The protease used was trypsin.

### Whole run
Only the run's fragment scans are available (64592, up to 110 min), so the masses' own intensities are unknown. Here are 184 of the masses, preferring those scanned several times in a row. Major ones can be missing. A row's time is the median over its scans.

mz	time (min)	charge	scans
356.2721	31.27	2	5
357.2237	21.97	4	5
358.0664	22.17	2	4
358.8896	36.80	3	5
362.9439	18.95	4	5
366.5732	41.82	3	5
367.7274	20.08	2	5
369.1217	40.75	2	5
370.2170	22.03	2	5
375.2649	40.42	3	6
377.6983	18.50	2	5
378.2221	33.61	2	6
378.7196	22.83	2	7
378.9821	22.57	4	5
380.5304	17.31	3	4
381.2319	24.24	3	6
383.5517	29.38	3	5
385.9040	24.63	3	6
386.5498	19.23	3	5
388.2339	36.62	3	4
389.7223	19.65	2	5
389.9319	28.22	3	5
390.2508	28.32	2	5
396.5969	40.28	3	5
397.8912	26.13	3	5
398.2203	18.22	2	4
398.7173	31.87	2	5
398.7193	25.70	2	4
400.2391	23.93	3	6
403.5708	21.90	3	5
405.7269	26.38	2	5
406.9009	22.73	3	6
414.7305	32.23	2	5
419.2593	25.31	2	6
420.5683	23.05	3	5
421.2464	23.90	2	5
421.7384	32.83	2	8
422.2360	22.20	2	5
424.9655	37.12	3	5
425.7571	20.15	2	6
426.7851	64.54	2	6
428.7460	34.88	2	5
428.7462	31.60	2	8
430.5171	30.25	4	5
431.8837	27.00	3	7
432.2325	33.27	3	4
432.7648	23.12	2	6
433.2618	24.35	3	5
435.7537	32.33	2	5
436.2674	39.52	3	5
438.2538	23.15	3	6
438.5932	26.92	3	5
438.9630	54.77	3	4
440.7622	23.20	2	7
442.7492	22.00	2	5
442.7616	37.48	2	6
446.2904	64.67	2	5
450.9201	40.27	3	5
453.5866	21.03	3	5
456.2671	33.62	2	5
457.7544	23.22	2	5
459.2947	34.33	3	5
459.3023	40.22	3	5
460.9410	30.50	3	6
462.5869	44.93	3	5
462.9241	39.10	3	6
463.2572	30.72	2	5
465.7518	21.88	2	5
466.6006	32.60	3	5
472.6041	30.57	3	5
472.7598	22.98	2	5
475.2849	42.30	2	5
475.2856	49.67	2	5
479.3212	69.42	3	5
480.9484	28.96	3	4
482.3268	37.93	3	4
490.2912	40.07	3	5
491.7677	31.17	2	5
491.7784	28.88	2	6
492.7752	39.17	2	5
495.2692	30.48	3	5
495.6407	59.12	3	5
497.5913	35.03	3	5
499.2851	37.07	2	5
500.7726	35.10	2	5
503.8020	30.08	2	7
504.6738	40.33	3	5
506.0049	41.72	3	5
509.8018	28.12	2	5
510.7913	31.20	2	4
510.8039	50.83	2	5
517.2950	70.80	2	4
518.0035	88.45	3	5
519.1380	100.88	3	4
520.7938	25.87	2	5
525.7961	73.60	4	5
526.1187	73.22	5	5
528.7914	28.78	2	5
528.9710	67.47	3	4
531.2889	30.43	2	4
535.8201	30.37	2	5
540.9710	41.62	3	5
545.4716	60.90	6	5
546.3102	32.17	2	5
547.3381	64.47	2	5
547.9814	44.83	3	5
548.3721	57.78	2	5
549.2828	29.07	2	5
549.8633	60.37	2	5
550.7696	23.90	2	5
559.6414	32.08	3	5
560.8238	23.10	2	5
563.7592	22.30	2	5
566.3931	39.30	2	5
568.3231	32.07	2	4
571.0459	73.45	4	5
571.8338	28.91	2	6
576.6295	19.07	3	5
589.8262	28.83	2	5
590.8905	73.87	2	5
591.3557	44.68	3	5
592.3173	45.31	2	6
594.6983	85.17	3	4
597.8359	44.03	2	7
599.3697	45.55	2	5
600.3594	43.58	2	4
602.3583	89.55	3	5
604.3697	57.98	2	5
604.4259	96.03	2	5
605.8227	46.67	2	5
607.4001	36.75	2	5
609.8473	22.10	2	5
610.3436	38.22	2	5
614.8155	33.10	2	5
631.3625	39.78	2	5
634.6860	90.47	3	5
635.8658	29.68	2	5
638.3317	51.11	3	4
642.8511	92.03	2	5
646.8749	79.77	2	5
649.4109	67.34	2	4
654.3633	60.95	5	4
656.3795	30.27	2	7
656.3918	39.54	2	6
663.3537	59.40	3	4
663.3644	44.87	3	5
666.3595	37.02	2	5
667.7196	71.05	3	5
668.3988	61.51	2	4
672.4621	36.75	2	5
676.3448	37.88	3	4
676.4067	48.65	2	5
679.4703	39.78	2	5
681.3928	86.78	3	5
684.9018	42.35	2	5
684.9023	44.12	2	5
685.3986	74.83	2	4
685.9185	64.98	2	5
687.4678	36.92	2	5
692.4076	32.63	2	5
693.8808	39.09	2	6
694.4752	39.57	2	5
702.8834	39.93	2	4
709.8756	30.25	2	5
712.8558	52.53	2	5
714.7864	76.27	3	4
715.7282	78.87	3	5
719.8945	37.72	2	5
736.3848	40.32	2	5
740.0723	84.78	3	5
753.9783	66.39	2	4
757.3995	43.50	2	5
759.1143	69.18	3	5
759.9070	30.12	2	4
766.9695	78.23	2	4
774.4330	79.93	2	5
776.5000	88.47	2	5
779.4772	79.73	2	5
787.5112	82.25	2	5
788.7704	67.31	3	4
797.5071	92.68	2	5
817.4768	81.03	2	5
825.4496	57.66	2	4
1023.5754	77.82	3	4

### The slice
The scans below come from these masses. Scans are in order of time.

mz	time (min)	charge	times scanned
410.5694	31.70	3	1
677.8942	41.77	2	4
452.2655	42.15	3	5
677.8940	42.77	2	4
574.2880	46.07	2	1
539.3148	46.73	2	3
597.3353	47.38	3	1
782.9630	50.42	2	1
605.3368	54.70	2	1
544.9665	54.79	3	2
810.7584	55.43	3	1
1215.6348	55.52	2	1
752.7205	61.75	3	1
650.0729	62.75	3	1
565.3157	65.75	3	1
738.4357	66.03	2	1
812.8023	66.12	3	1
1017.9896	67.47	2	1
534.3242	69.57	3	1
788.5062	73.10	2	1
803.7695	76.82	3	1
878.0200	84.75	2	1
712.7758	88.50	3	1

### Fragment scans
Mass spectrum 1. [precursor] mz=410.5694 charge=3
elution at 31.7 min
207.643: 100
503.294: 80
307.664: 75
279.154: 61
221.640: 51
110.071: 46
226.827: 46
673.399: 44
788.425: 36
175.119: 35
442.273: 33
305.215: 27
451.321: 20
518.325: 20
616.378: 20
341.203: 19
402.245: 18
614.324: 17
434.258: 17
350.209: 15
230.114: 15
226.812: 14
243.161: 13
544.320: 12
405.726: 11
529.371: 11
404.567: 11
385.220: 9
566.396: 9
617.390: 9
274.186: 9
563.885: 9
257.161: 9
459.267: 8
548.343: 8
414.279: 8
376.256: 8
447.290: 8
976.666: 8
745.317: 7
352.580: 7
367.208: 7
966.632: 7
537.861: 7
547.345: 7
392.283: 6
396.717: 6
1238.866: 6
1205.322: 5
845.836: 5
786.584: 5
Assignment: (tmtpro)-HN(deam)GLTQVR
How sure: 99%
Peak identities:
Imm-H 110.071
y1 175.119
b1²⁺ 221.640
internal TQ 230.114
y2-NH3 257.161
y2 274.186
b2²⁺ 279.154
whole tag 305.215
b3²⁺ 307.664
y3-NH3 385.220
y3 402.245
parent-H2O³⁺ 404.567
b5-H2O²⁺ 405.726
a1 414.279
b1 442.273
y4 503.294
b3 614.324
y5 616.378
y6 673.399
y7 788.425

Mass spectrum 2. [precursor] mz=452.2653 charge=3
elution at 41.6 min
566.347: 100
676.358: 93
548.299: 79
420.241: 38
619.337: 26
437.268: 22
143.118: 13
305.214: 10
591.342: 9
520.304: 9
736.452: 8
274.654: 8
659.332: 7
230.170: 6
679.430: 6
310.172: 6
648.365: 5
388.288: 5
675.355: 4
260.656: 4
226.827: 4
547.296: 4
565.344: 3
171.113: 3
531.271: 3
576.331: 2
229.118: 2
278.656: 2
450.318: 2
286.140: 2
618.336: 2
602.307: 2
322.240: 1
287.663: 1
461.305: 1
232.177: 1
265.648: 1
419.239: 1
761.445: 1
Assignment: (tmtpro)-DQAGIDK(tmtpro)
How sure: 99%
Peak identities:
internal GI-CO 143.118
internal GI 171.113
internal ID 229.118
internal GID 286.140
whole tag 305.214
b1 420.241
a2 520.304
b2-NH3 531.271
b2 548.299
y2 566.347
a3 591.342
b3-NH3 602.307
b3 619.337
a4 648.365
b4-NH3 659.332
b4 676.358
y3 679.430
y4 736.452

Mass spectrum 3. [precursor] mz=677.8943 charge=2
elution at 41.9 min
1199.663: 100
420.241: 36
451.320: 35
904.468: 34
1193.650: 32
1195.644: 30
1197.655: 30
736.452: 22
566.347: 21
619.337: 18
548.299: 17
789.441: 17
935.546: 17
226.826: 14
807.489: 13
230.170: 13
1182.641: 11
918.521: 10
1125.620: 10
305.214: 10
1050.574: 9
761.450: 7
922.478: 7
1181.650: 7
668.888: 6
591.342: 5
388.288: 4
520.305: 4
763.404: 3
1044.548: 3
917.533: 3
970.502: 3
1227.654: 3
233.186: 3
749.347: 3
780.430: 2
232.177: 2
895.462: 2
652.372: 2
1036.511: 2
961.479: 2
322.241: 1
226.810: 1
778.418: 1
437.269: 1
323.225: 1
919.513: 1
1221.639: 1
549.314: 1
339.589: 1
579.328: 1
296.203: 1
Same neutral mass as scan 2, in a different charge state and at about the same time. The peaks in common include scan 2's b1, b2, b3, y2 and y4.
Assignment: (tmtpro)-DQAGIDK(tmtpro)
How sure: 98%
Peak identities:
whole tag 305.214
b1 420.241
y1 451.320
a2 520.305
b2 548.299
y2 566.347
a3 591.342
b3 619.337
parent-H2O²⁺ 668.888
y4 736.452
a5 761.450
b5 789.441
y5 807.489
b6 904.468
y6-H2O 917.533
y6-NH3 918.521
y6 935.546

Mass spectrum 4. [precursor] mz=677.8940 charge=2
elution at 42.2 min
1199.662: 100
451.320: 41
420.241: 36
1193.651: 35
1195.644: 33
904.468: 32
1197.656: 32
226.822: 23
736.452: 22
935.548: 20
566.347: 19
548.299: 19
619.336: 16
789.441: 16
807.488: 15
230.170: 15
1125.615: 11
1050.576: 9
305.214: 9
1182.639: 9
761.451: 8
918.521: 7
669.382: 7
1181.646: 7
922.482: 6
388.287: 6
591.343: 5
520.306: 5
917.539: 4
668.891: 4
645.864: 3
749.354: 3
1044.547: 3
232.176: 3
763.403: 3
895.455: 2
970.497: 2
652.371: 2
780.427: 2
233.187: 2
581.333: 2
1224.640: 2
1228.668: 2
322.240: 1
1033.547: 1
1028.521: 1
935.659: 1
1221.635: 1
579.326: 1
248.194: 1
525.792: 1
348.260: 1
The same precursor as scan 3 and at about the same time. The peaks in common include scan 3's b3, b5, b6, y1, y2, y4, y5 and y6.
Assignment: (tmtpro)-DQAGIDK(tmtpro)
How sure: 98%
Peak identities:
whole tag 305.214
b1 420.241
y1 451.320
a2 520.306
b2 548.299
y2 566.347
a3 591.343
b3 619.336
parent-H2O²⁺ 668.891
parent-NH3²⁺ 669.382
y4 736.452
a5 761.451
b5 789.441
y5 807.488
b6 904.468
y6-H2O 917.539
y6-NH3 918.521
y6 935.548

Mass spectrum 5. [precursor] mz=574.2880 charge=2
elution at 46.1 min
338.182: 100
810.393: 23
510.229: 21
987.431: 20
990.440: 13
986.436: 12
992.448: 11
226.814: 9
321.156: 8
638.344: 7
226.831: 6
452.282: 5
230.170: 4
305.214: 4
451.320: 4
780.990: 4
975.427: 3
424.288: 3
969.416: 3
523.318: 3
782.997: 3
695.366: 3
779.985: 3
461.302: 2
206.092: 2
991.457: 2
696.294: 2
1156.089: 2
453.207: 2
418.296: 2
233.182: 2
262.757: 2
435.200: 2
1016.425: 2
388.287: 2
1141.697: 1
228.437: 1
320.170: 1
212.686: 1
Assignment: (tmtpro)-FADGDYR
How sure: 98%
Peak identities:
whole tag 305.214
y2-H2O 320.170
y2-NH3 321.156
y2 338.182
a1 424.288
y3-H2O 435.200
b1 452.282
y3 453.207
y4 510.229
b2 523.318
b3 638.344
b4 695.366
y6 696.294
b5 810.393

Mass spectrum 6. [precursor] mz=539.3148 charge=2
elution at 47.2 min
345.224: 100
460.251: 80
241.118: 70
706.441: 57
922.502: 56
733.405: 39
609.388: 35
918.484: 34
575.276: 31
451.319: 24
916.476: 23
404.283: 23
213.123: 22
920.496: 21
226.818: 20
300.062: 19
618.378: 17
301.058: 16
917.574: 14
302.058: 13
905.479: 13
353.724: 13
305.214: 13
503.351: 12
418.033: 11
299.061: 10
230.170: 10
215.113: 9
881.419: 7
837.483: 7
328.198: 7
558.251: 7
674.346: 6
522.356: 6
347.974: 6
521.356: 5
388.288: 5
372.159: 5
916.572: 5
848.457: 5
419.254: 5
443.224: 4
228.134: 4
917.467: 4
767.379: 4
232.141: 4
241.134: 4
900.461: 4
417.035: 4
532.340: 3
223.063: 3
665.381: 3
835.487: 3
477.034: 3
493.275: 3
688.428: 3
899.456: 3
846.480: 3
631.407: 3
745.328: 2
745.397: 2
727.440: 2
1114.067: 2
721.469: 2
Assignment: (tmtpro)-VVN(deam)DLGR
How sure: 99%
Peak identities:
y2-NH3 215.113
y2 232.141
whole tag 305.214
y3-NH3 328.198
y3 345.224
b1 404.283
y4-NH3 443.224
y4 460.251
b2 503.351
y5-NH3 558.251
y5 575.276
b3 618.378
y6 674.346
b4 733.405
b5 846.480

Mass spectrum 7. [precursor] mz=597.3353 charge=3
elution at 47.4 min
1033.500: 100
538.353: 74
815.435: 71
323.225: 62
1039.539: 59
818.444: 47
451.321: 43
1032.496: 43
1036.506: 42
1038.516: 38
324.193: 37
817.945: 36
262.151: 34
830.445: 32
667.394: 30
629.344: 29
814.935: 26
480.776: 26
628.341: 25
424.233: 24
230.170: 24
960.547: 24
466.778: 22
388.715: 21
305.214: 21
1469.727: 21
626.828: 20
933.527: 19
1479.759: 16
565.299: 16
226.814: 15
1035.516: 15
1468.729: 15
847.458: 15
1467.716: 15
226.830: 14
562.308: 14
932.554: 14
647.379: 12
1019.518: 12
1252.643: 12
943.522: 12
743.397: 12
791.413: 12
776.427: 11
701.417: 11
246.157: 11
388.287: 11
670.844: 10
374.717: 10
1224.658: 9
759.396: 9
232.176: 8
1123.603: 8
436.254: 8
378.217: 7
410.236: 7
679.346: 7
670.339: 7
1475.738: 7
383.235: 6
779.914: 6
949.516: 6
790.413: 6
Assignment: (tmtpro)-RADEALYESK(tmtpro)
How sure: 99%
Peak identities:
whole tag 305.214
b3²⁺ 324.193
b4²⁺ 388.715
b5²⁺ 424.233
y1 451.321
b6²⁺ 480.776
y2 538.353
b7²⁺ 562.308
b8²⁺ 626.828
b3 647.379
y3 667.394
b9²⁺ 670.339
b9²⁺ 13C 670.844
b4-NH3 759.396
b4 776.427
b5 847.458
a6 932.554
b6-NH3 943.522
b6 960.547
b7 1123.603
a8 1224.658
b8 1252.643

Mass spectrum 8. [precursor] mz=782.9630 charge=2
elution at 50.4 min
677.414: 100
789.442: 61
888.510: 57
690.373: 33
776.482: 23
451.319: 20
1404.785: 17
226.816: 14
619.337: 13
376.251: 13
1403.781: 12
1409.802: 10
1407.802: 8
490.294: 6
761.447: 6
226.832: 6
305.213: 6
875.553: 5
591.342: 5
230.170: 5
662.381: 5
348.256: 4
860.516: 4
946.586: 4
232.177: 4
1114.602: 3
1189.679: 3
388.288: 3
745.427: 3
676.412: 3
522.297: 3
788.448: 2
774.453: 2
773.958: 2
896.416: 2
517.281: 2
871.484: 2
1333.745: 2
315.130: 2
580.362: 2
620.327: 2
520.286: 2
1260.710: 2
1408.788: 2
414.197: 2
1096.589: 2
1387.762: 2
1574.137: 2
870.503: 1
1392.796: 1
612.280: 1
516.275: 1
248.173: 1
Assignment: (tmtpro)-ANEAVVPEK(tmtpro)
How sure: 99%
Peak identities:
whole tag 305.213
internal NEA 315.130
a1 348.256
b1 376.251
internal NEAV 414.197
y1 451.319
b2 490.294
y2 580.362
a3 591.342
b3 619.337
a4 662.381
y3 677.414
b4 690.373
a5 761.447
parent-H2O²⁺ 773.958
parent-NH3²⁺ 774.453
y4 776.482
b5 789.442
a6 860.516
b6-H2O 870.503
b6-NH3 871.484
y5 875.553
b6 888.510
y6 946.586
b8-H2O 1096.589
b8 1114.602
y8 1189.679

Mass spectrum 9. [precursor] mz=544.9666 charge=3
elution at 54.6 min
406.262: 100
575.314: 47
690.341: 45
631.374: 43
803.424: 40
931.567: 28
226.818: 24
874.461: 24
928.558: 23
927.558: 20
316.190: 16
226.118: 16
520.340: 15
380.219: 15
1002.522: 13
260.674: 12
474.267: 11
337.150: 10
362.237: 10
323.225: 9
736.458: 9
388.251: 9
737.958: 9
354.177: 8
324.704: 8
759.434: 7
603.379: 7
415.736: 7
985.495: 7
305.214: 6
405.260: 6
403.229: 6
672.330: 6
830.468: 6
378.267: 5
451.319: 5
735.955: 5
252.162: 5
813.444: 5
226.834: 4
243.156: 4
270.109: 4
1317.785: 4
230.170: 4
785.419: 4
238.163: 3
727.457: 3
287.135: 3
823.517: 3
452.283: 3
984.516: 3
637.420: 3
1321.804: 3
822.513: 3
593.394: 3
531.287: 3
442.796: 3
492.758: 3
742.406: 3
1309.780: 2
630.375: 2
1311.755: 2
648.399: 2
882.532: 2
Assignment: (tmtpro)-TPQQALDTAVER
How sure: 99%
Peak identities:
internal PQ 226.118
y2-NH3 287.135
whole tag 305.214
internal PQQ 354.177
a1 378.267
y3 403.229
b1 406.262
y4 474.267
y9-H2O²⁺ 492.758
y5 575.314
a3 603.379
b3 631.374
y6-H2O 672.330
y6 690.341
b4-NH3 742.406
b4 759.434
y7-H2O 785.419
y7 803.424
b5-NH3 813.444
b5 830.468
y8 874.461
y9-H2O 984.516
y9-NH3 985.495
y9 1002.522

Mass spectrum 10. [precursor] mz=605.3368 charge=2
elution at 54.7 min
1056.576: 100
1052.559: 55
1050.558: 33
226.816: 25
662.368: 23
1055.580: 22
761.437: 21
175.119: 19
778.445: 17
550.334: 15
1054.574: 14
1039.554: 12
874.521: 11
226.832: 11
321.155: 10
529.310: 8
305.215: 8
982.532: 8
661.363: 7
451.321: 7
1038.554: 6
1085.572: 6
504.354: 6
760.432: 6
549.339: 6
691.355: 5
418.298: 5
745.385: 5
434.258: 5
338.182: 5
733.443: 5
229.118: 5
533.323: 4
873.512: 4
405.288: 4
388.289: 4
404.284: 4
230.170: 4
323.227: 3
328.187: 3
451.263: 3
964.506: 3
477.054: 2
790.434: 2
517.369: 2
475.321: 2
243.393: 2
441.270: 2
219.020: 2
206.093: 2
Assignment: unassigned

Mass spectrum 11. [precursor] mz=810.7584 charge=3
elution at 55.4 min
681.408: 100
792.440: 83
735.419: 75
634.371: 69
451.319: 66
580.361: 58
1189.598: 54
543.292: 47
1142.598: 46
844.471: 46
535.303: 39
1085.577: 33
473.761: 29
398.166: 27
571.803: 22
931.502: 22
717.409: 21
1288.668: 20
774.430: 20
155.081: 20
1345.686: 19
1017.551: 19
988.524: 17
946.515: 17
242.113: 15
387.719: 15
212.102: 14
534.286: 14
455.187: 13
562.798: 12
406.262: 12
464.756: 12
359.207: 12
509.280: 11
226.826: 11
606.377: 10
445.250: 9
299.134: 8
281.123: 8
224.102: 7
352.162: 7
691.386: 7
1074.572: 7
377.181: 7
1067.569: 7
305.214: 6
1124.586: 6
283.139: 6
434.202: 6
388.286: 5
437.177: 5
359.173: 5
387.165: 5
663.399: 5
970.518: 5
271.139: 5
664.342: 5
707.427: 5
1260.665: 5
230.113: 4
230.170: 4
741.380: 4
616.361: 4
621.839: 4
Assignment: (tmtpro)-TEVTGPGAGDVGPGSYTEK(tmtpro)
How sure: 99%
Peak identities:
internal GP 155.081
internal GPG 212.102
internal PGS-H2O 224.102
internal PGS 242.113
internal GPGA 283.139
internal GPGS 299.134
whole tag 305.214
internal PGAGD 398.166
b1 406.262
y1 451.319
y7-H2O²⁺ 534.286
b2 535.303
y7²⁺ 543.292
y8-H2O²⁺ 562.798
y8²⁺ 571.803
y2 580.361
a3 606.377
b3-H2O 616.361
b3 634.371
y3-H2O 663.399
y3 681.408
a4 707.427
b4-H2O 717.409
b4 735.419
b5-H2O 774.430
b5 792.440
y4 844.471
y5 931.502
b7 946.515
y6-H2O 970.518
y6 988.524
b8 1017.551
y7-H2O 1067.569
b9 1074.572
y7 1085.577
y8-H2O 1124.586
y8 1142.598
b10 1189.598
a11 1260.665
b11 1288.668
b12 1345.686

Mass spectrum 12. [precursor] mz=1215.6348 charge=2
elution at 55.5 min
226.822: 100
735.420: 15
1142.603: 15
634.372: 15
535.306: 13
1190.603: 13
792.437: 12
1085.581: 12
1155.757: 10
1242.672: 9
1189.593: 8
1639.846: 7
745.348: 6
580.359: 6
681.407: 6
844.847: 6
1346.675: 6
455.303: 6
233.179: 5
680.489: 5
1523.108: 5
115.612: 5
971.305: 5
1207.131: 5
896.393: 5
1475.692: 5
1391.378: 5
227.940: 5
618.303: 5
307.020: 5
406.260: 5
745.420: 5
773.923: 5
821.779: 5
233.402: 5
The same neutral mass as scan 11, at another charge and at about the same time. Recurring here: scan 11's b3, b4, b5, b10, y2, y3, y7 and y8.
Assignment: (tmtpro)-TEVTGPGAGDVGPGSYTEK(tmtpro)
How sure: 99%
Peak identities:
b1 406.260
b2 535.306
y2 580.359
b3 634.372
y3 681.407
b4 735.420
b5 792.437
y7 1085.581
y8 1142.603
b10 1189.593
parent-NH3²⁺ 1207.131

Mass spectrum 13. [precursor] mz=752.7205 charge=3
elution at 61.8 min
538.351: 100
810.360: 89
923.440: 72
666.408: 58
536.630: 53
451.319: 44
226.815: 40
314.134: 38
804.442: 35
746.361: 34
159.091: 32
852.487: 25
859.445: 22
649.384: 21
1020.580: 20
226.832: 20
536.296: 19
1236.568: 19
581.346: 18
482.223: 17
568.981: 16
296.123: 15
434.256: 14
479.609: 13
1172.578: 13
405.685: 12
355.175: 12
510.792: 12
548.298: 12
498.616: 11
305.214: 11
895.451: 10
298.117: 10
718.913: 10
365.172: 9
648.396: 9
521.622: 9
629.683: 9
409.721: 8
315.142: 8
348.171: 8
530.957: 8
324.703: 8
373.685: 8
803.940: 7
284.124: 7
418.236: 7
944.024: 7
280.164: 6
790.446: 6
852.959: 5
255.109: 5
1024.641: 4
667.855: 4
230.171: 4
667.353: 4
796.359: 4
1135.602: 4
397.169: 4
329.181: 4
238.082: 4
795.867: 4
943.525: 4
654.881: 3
Assignment: (tmtpro)-ENM(ox)DLPTDPAWQSK(tmtpro)
How sure: 99%
Peak identities:
Imm-W 159.091
internal DPA 284.124
internal PTD-H2O 296.123
whole tag 305.214
internal PTD 314.134
internal WQ 315.142
y3-H2O²⁺ 324.703
internal PAW 355.175
y4-NH3²⁺ 418.236
b1 434.256
y1 451.319
internal PTDPA 482.223
y6²⁺ 510.792
y2 538.351
b2 548.298
y3-H2O 648.396
y3-NH3 649.384
y3 666.408
y9²⁺ 667.353
y9²⁺ 13C 667.855
b4-CH4SO 746.361
b4 810.360
y4 852.487
b5-CH4SO 859.445
a5 895.451
b5 923.440
y6 1020.580
y7 1135.602
b8-CH4SO 1172.578
b8 1236.568

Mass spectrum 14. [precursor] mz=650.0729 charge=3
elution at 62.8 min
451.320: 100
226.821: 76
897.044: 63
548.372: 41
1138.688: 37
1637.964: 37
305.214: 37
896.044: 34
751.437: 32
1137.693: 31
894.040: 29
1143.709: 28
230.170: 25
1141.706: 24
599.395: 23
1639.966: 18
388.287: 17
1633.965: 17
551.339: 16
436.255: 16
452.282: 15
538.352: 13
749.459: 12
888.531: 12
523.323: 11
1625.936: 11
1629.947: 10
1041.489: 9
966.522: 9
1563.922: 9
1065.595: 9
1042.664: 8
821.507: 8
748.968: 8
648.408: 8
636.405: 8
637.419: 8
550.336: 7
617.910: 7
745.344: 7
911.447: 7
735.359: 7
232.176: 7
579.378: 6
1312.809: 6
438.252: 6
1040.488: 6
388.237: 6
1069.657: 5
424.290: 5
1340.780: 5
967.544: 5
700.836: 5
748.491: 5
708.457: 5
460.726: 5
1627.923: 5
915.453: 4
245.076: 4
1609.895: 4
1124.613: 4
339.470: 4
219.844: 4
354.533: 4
Assignment: (tmtpro)-FALDSQVK(tmtpro)K(tmtpro)
How sure: 99%
Peak identities:
whole tag 305.214
a1 424.290
y1 451.320
b1 452.282
b2 523.323
y5²⁺ 599.395
b3 636.405
y8²⁺ 748.968
b8²⁺ 749.459
b4 751.437
b6 966.522
b7 1065.595
y6 1312.809
Probably co-isolated: (tmtpro)-AGYAEDEVVAVSK(tmtpro) [z=3] - y2 538.352, y3 637.419, y4 708.457, b6 911.447, b7 1040.488

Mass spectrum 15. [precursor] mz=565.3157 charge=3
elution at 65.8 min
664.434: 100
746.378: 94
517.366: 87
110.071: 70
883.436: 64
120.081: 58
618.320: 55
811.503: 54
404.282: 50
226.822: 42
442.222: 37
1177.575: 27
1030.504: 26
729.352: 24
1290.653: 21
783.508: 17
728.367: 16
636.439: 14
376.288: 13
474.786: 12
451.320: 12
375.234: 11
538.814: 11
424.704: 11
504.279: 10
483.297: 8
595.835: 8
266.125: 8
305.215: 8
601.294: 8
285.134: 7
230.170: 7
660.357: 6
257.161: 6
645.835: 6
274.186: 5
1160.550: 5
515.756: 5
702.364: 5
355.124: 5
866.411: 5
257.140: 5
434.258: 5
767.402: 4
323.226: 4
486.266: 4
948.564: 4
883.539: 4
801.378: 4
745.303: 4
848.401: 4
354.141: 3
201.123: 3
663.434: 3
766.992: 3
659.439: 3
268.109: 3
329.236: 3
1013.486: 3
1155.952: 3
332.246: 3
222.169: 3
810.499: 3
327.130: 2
Assignment: (tmtpro)-VLFFHQNETVR
How sure: 99%
Peak identities:
Imm-H 110.071
Imm-F 120.081
internal TV 201.123
internal FH-CO 257.140
y2-NH3 257.161
internal HQ 266.125
y2 274.186
internal FH 285.134
whole tag 305.215
y3 375.234
a1 376.288
b1 404.282
y7²⁺ 442.222
b5²⁺ 474.786
y4-H2O 486.266
y4 504.279
y8²⁺ 515.756
b2 517.366
b6²⁺ 538.814
b7²⁺ 595.835
y5-NH3 601.294
y5 618.320
a3 636.439
y10²⁺ 645.835
b8²⁺ 660.357
b3 664.434
b9-NH3²⁺ 702.364
y6-H2O 728.367
y6-NH3 729.352
y6 746.378
a4 783.508
b4 811.503
y7-NH3 866.411
y7 883.436
b5 948.564
y8-NH3 1013.486
y8 1030.504
y9-NH3 1160.550
y9 1177.575
y10 1290.653

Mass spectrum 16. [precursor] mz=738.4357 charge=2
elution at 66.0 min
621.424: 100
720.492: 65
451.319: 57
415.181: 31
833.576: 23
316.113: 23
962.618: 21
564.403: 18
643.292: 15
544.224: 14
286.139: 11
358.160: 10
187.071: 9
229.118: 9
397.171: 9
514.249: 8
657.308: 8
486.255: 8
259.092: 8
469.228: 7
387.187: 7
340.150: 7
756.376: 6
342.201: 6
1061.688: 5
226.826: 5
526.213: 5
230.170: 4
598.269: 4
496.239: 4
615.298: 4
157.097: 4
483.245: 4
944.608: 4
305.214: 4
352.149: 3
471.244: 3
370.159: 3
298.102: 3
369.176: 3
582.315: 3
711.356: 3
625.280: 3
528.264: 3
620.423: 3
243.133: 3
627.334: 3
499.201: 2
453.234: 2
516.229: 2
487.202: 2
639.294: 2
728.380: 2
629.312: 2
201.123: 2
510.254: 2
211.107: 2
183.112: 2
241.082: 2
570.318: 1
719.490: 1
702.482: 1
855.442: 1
Assignment: VGEEVEIVGIK(tmtpro)
How sure: 99%
Peak identities:
b2 157.097
internal GE 187.071
internal EV-CO 201.123
internal EV-H2O 211.107
internal EV 229.118
internal EE-H2O 241.082
internal EI 243.133
internal EE 259.092
b3 286.139
internal GEE-H2O 298.102
whole tag 305.214
internal GEE 316.113
internal EEV-H2O 340.150
internal VEI 342.201
internal EEV 358.160
a4 387.187
b4-H2O 397.171
b4 415.181
y1 451.319
internal EVEI 471.244
a5 486.255
internal EEVE 487.202
b5-H2O 496.239
b5 514.249
y2 564.403
a6 615.298
y3 621.424
b6-H2O 625.280
b6 643.292
y4-H2O 702.482
y4 720.492
a7 728.380
b7 756.376
y5 833.576
b8 855.442
y6-H2O 944.608
y6 962.618
y7 1061.688

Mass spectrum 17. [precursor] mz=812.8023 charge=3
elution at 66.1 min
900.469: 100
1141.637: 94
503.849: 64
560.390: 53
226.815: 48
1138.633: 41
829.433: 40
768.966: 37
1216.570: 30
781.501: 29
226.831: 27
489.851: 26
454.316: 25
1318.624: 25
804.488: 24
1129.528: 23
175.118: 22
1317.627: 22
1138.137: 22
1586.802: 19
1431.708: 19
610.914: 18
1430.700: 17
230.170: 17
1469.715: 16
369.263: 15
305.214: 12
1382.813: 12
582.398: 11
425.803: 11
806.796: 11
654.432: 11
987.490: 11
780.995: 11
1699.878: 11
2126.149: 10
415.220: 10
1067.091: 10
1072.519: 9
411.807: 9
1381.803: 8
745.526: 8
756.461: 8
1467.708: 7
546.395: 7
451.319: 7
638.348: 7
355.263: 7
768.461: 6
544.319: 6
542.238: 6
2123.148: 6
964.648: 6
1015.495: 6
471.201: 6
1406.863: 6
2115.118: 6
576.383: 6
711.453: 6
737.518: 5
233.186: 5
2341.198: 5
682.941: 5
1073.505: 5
Assignment: (tmtpro)-K(tmtpro)IGVLTSGGDAPGMNAAIR
How sure: 99%
Peak identities:
y1 175.118
whole tag 305.214
b1²⁺ 369.263
y8²⁺ 415.220
b2²⁺ 425.803
b3²⁺ 454.316
internal PGMNA 471.201
b4²⁺ 503.849
internal PGMNAA 542.238
y5 544.319
b5²⁺ 560.390
b6²⁺ 610.914
b7²⁺ 654.432
b8²⁺ 682.941
b9²⁺ 711.453
b1 737.518
b10²⁺ 768.966
b11²⁺ 804.488
parent-H2O³⁺ 806.796
y8 829.433
y9 900.469
y10 1015.495
y11 1072.519
y12 1129.528
y13 1216.570
y14 1317.627
y14 13C 1318.624
y15 1430.700
y15 13C 1431.708
y17 1586.802
y18 1699.878

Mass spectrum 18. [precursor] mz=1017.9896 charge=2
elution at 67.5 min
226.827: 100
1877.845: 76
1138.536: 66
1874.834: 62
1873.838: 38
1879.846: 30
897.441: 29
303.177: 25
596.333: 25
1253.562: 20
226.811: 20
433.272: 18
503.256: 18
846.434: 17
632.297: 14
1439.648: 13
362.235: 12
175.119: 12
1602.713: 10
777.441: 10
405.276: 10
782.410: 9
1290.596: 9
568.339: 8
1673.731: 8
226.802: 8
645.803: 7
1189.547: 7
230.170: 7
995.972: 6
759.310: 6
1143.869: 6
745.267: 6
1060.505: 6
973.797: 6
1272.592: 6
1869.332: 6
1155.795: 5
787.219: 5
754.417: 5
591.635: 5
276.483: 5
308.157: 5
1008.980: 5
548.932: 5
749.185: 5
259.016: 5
Assignment: (tmtpro)-GAYWDYETIEAEQR
How sure: 99%
Peak identities:
y1 175.119
y2 303.177
b1 362.235
a2 405.276
b2 433.272
y4 503.256
a3 568.339
b3 596.333
y5 632.297
a4 754.417
b4 782.410
y7 846.434
b5 897.441
parent-H2O²⁺ 1008.980
b6 1060.505
y9 1138.536
b7 1189.547
y10 1253.562
b8-H2O 1272.592
b8 1290.596
y11 1439.648
y12 1602.713
y13 1673.731

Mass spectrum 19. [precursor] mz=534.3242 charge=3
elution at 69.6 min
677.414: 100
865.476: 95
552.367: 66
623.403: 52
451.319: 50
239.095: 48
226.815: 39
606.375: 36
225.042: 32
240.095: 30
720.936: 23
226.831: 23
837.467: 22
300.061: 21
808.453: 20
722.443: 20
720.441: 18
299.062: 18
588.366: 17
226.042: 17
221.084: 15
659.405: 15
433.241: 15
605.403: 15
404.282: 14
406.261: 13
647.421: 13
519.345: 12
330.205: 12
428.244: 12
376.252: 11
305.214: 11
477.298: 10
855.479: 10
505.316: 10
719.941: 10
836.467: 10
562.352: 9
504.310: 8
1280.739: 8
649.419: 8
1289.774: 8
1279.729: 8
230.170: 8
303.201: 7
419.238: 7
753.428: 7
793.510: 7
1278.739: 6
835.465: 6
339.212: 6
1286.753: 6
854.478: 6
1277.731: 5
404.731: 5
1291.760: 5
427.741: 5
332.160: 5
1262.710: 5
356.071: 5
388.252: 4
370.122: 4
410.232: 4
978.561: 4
Assignment: (tmtpro)-TLSAMGLATK(tmtpro)
How sure: 99%
Peak identities:
y3-H2O²⁺ 303.201
whole tag 305.214
y5-H2O²⁺ 388.252
b1 406.261
y1 451.319
b2 519.345
y2 552.367
b3-H2O 588.366
b3 606.375
y3 623.403
a4 649.419
b4-H2O 659.405
b4 677.414
y5 793.510
b5 808.453
b6 865.476
b7 978.561

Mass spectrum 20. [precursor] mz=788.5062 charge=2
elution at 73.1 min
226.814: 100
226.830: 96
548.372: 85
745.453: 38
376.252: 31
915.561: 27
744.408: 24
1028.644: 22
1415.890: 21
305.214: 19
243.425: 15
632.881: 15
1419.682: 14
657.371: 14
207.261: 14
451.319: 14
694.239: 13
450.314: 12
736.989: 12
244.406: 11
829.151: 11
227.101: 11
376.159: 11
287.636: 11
Assignment: (tmtpro)-ALGAQLGLPK(tmtpro)
How sure: 99%
Peak identities:
whole tag 305.214
b1 376.252
y1 451.319
y2 548.372
b5 745.453
b7 915.561
b8 1028.644

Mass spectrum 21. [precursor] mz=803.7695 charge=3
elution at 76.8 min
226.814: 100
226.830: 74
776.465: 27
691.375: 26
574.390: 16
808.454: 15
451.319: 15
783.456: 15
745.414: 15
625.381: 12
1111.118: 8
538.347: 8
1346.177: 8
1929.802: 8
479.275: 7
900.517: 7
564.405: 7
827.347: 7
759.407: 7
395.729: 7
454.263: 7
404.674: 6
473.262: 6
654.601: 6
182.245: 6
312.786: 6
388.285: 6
Assignment: (tmtpro)-GVISM(ox)VVSSANNFGTSSK(tmtpro)
How sure: 90%
Peak identities:
y1 451.319
y2 538.347
b3 574.390
y3 625.381
y5 783.456
b5 808.454

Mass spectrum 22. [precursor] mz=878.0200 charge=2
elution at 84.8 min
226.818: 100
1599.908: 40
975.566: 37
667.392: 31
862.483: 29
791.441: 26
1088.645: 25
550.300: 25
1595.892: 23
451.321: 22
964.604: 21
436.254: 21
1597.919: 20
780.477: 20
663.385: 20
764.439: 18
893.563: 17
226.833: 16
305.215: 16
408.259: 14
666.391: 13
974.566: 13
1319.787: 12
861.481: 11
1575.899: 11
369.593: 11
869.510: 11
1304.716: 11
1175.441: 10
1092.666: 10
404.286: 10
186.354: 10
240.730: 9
Assignment: (tmtpro)-MNIQALLSEK(tmtpro)
How sure: 99%
Peak identities:
whole tag 305.215
a1 408.259
b1 436.254
y1 451.321
b2 550.300
b3 663.385
y3 667.392
y4 780.477
b4 791.441
b5 862.483
parent-NH3²⁺ 869.510
y5 893.563
y6 964.604
b6 975.566
b7 1088.645
y7 1092.666
b9 1304.716
y9 1319.787

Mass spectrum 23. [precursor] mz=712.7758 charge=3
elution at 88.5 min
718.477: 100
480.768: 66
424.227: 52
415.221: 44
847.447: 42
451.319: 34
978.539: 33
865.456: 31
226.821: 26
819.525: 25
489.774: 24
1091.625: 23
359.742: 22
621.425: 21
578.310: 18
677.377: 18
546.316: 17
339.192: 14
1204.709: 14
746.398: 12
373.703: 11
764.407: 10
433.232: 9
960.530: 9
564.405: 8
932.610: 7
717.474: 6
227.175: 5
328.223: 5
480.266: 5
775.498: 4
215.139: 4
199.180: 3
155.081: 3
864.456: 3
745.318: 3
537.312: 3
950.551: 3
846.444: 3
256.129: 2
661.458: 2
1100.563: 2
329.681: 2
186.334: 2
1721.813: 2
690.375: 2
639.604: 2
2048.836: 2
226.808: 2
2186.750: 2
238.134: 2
Assignment: (tmtpro)-DTGVSTLLLITPGIK(tmtpro)
How sure: 99%
Peak identities:
internal PG 155.081
internal LL-CO 199.180
internal TL 215.139
internal LL 227.175
internal TPG 256.129
internal TLL 328.223
y4²⁺ 359.742
y1 451.319
y2 564.405
b3 578.310
y3 621.425
b4 677.377
y4 718.477
b5-H2O 746.398
b5 764.407
y5 819.525
b6-H2O 847.447
b6 865.456
y6 932.610
a7 950.551
b7-H2O 960.530
b7 978.539
b8 1091.625
b9 1204.709

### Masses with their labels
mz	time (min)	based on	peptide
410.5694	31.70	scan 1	(tmtpro)-HN(deam)GLTQVR
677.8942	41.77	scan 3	(tmtpro)-DQAGIDK(tmtpro)
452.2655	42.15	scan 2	(tmtpro)-DQAGIDK(tmtpro)
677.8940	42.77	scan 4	(tmtpro)-DQAGIDK(tmtpro)
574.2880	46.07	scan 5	(tmtpro)-FADGDYR
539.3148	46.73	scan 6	(tmtpro)-VVN(deam)DLGR
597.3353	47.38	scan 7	(tmtpro)-RADEALYESK(tmtpro)
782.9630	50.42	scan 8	(tmtpro)-ANEAVVPEK(tmtpro)
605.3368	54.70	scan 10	unknown
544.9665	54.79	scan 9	(tmtpro)-TPQQALDTAVER
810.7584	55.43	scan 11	(tmtpro)-TEVTGPGAGDVGPGSYTEK(tmtpro)
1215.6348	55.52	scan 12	(tmtpro)-TEVTGPGAGDVGPGSYTEK(tmtpro)
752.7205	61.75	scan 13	(tmtpro)-ENM(ox)DLPTDPAWQSK(tmtpro)
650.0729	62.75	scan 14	(tmtpro)-FALDSQVK(tmtpro)K(tmtpro)
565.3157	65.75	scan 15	(tmtpro)-VLFFHQNETVR
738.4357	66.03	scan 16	VGEEVEIVGIK(tmtpro)
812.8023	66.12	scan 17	(tmtpro)-K(tmtpro)IGVLTSGGDAPGMNAAIR
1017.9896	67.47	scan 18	(tmtpro)-GAYWDYETIEAEQR
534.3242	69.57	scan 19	(tmtpro)-TLSAMGLATK(tmtpro)
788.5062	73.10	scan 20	(tmtpro)-ALGAQLGLPK(tmtpro)
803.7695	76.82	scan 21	(tmtpro)-GVISM(ox)VVSSANNFGTSSK(tmtpro)
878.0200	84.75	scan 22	(tmtpro)-MNIQALLSEK(tmtpro)
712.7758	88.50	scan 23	(tmtpro)-DTGVSTLLLITPGIK(tmtpro)